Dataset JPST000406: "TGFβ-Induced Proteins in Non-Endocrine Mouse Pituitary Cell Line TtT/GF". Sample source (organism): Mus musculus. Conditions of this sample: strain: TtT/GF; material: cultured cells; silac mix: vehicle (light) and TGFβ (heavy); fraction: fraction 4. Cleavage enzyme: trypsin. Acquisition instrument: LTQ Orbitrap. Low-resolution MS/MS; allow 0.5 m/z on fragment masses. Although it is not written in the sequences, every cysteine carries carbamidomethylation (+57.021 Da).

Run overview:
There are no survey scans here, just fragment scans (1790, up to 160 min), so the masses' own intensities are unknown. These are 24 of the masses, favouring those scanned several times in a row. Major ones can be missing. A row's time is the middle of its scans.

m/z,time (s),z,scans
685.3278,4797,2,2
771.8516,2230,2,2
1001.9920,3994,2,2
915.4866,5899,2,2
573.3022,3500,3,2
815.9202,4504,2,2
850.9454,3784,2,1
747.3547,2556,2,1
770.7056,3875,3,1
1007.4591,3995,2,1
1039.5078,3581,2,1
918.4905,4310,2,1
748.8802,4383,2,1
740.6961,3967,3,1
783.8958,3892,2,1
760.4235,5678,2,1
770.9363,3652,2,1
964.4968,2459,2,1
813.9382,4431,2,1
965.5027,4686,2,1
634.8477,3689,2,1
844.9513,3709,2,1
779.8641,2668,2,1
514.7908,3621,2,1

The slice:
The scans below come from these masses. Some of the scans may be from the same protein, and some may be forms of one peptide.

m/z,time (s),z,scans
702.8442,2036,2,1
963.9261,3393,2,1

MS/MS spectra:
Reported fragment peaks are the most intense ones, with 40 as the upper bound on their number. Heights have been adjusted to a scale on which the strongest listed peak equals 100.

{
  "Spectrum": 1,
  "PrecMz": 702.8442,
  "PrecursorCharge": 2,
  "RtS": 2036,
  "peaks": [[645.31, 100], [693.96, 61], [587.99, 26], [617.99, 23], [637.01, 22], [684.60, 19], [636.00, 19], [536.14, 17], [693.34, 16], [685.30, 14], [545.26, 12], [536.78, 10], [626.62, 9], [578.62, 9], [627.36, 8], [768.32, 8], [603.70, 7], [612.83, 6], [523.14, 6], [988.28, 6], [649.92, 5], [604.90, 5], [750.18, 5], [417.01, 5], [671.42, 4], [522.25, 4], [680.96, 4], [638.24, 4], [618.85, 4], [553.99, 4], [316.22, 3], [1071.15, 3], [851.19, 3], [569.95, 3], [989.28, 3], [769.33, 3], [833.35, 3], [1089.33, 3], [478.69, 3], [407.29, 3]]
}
Putative IDs:
1. DDR[Label:13C(6)]EDITHTYK[Label:13C(6)]	99%
From: Protein-glutamine gamma-glutamyltransferase 2 (Tgm2, P21981)
Ions assigned:
- y(10)^2, 645.31
- precursor-H2O^2, 693.96
- y(9)^2, 587.99
- b(5), 637.01
- y(4)-H2O, 536.14
- b(9)^2, 545.26
- b(10)^2, 626.62
- y(6), 768.32
- b(8), 988.28
- b(6), 750.18
- y(3), 417.01
- b(7), 851.19
- b(8)+i, 989.28
- y(6)+i, 769.33
- b(7)-H2O, 833.35
- b(9), 1089.33

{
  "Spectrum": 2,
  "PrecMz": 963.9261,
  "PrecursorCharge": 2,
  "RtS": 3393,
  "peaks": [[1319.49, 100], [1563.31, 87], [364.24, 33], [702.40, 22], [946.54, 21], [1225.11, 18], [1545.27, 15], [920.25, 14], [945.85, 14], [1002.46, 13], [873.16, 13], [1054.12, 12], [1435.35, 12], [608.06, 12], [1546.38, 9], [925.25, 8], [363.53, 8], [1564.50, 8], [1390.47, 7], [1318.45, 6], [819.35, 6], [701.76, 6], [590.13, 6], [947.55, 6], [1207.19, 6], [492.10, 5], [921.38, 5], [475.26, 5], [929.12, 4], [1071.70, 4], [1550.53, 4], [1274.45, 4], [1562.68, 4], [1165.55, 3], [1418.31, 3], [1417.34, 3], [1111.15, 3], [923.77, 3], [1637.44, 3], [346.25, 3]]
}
Putative IDs:
1. CESCAPGYEGNPIQPGGK[Label:13C(6)]	99%
From: Basement membrane-specific heparan sulfate proteoglycan core protein (Hspg2, Q05793)
Ions assigned:
- y(13), 1319.49
- b(14), 1563.31
- y(4), 364.24
- y(7), 702.40
- b(11), 1225.11
- b(14)-H2O, 1545.27
- y(10), 1002.46
- y(9), 873.16
- b(9), 1054.12
- b(13), 1435.35
- b(5), 608.06
- b(8), 925.25
- b(14)+i, 1564.50
- y(14), 1390.47
- y(16)^2, 819.35
- b(5)-H2O, 590.13
- b(11)-H2O, 1207.19
- y(5), 492.10
- y(5)-NH3, 475.26
- y(15), 1550.53
- y(11), 1165.55
- b(13)-NH3, 1418.31
- b(13)-H2O, 1417.34
- b(10), 1111.15
- y(16), 1637.44

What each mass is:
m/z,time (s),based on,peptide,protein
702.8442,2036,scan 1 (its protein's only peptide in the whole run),DDR[Label:13C(6)]EDITHTYK[Label:13C(6)],Tgm2 (rests on one peptide)
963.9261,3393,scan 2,CESCAPGYEGNPIQPGGK[Label:13C(6)],Hspg2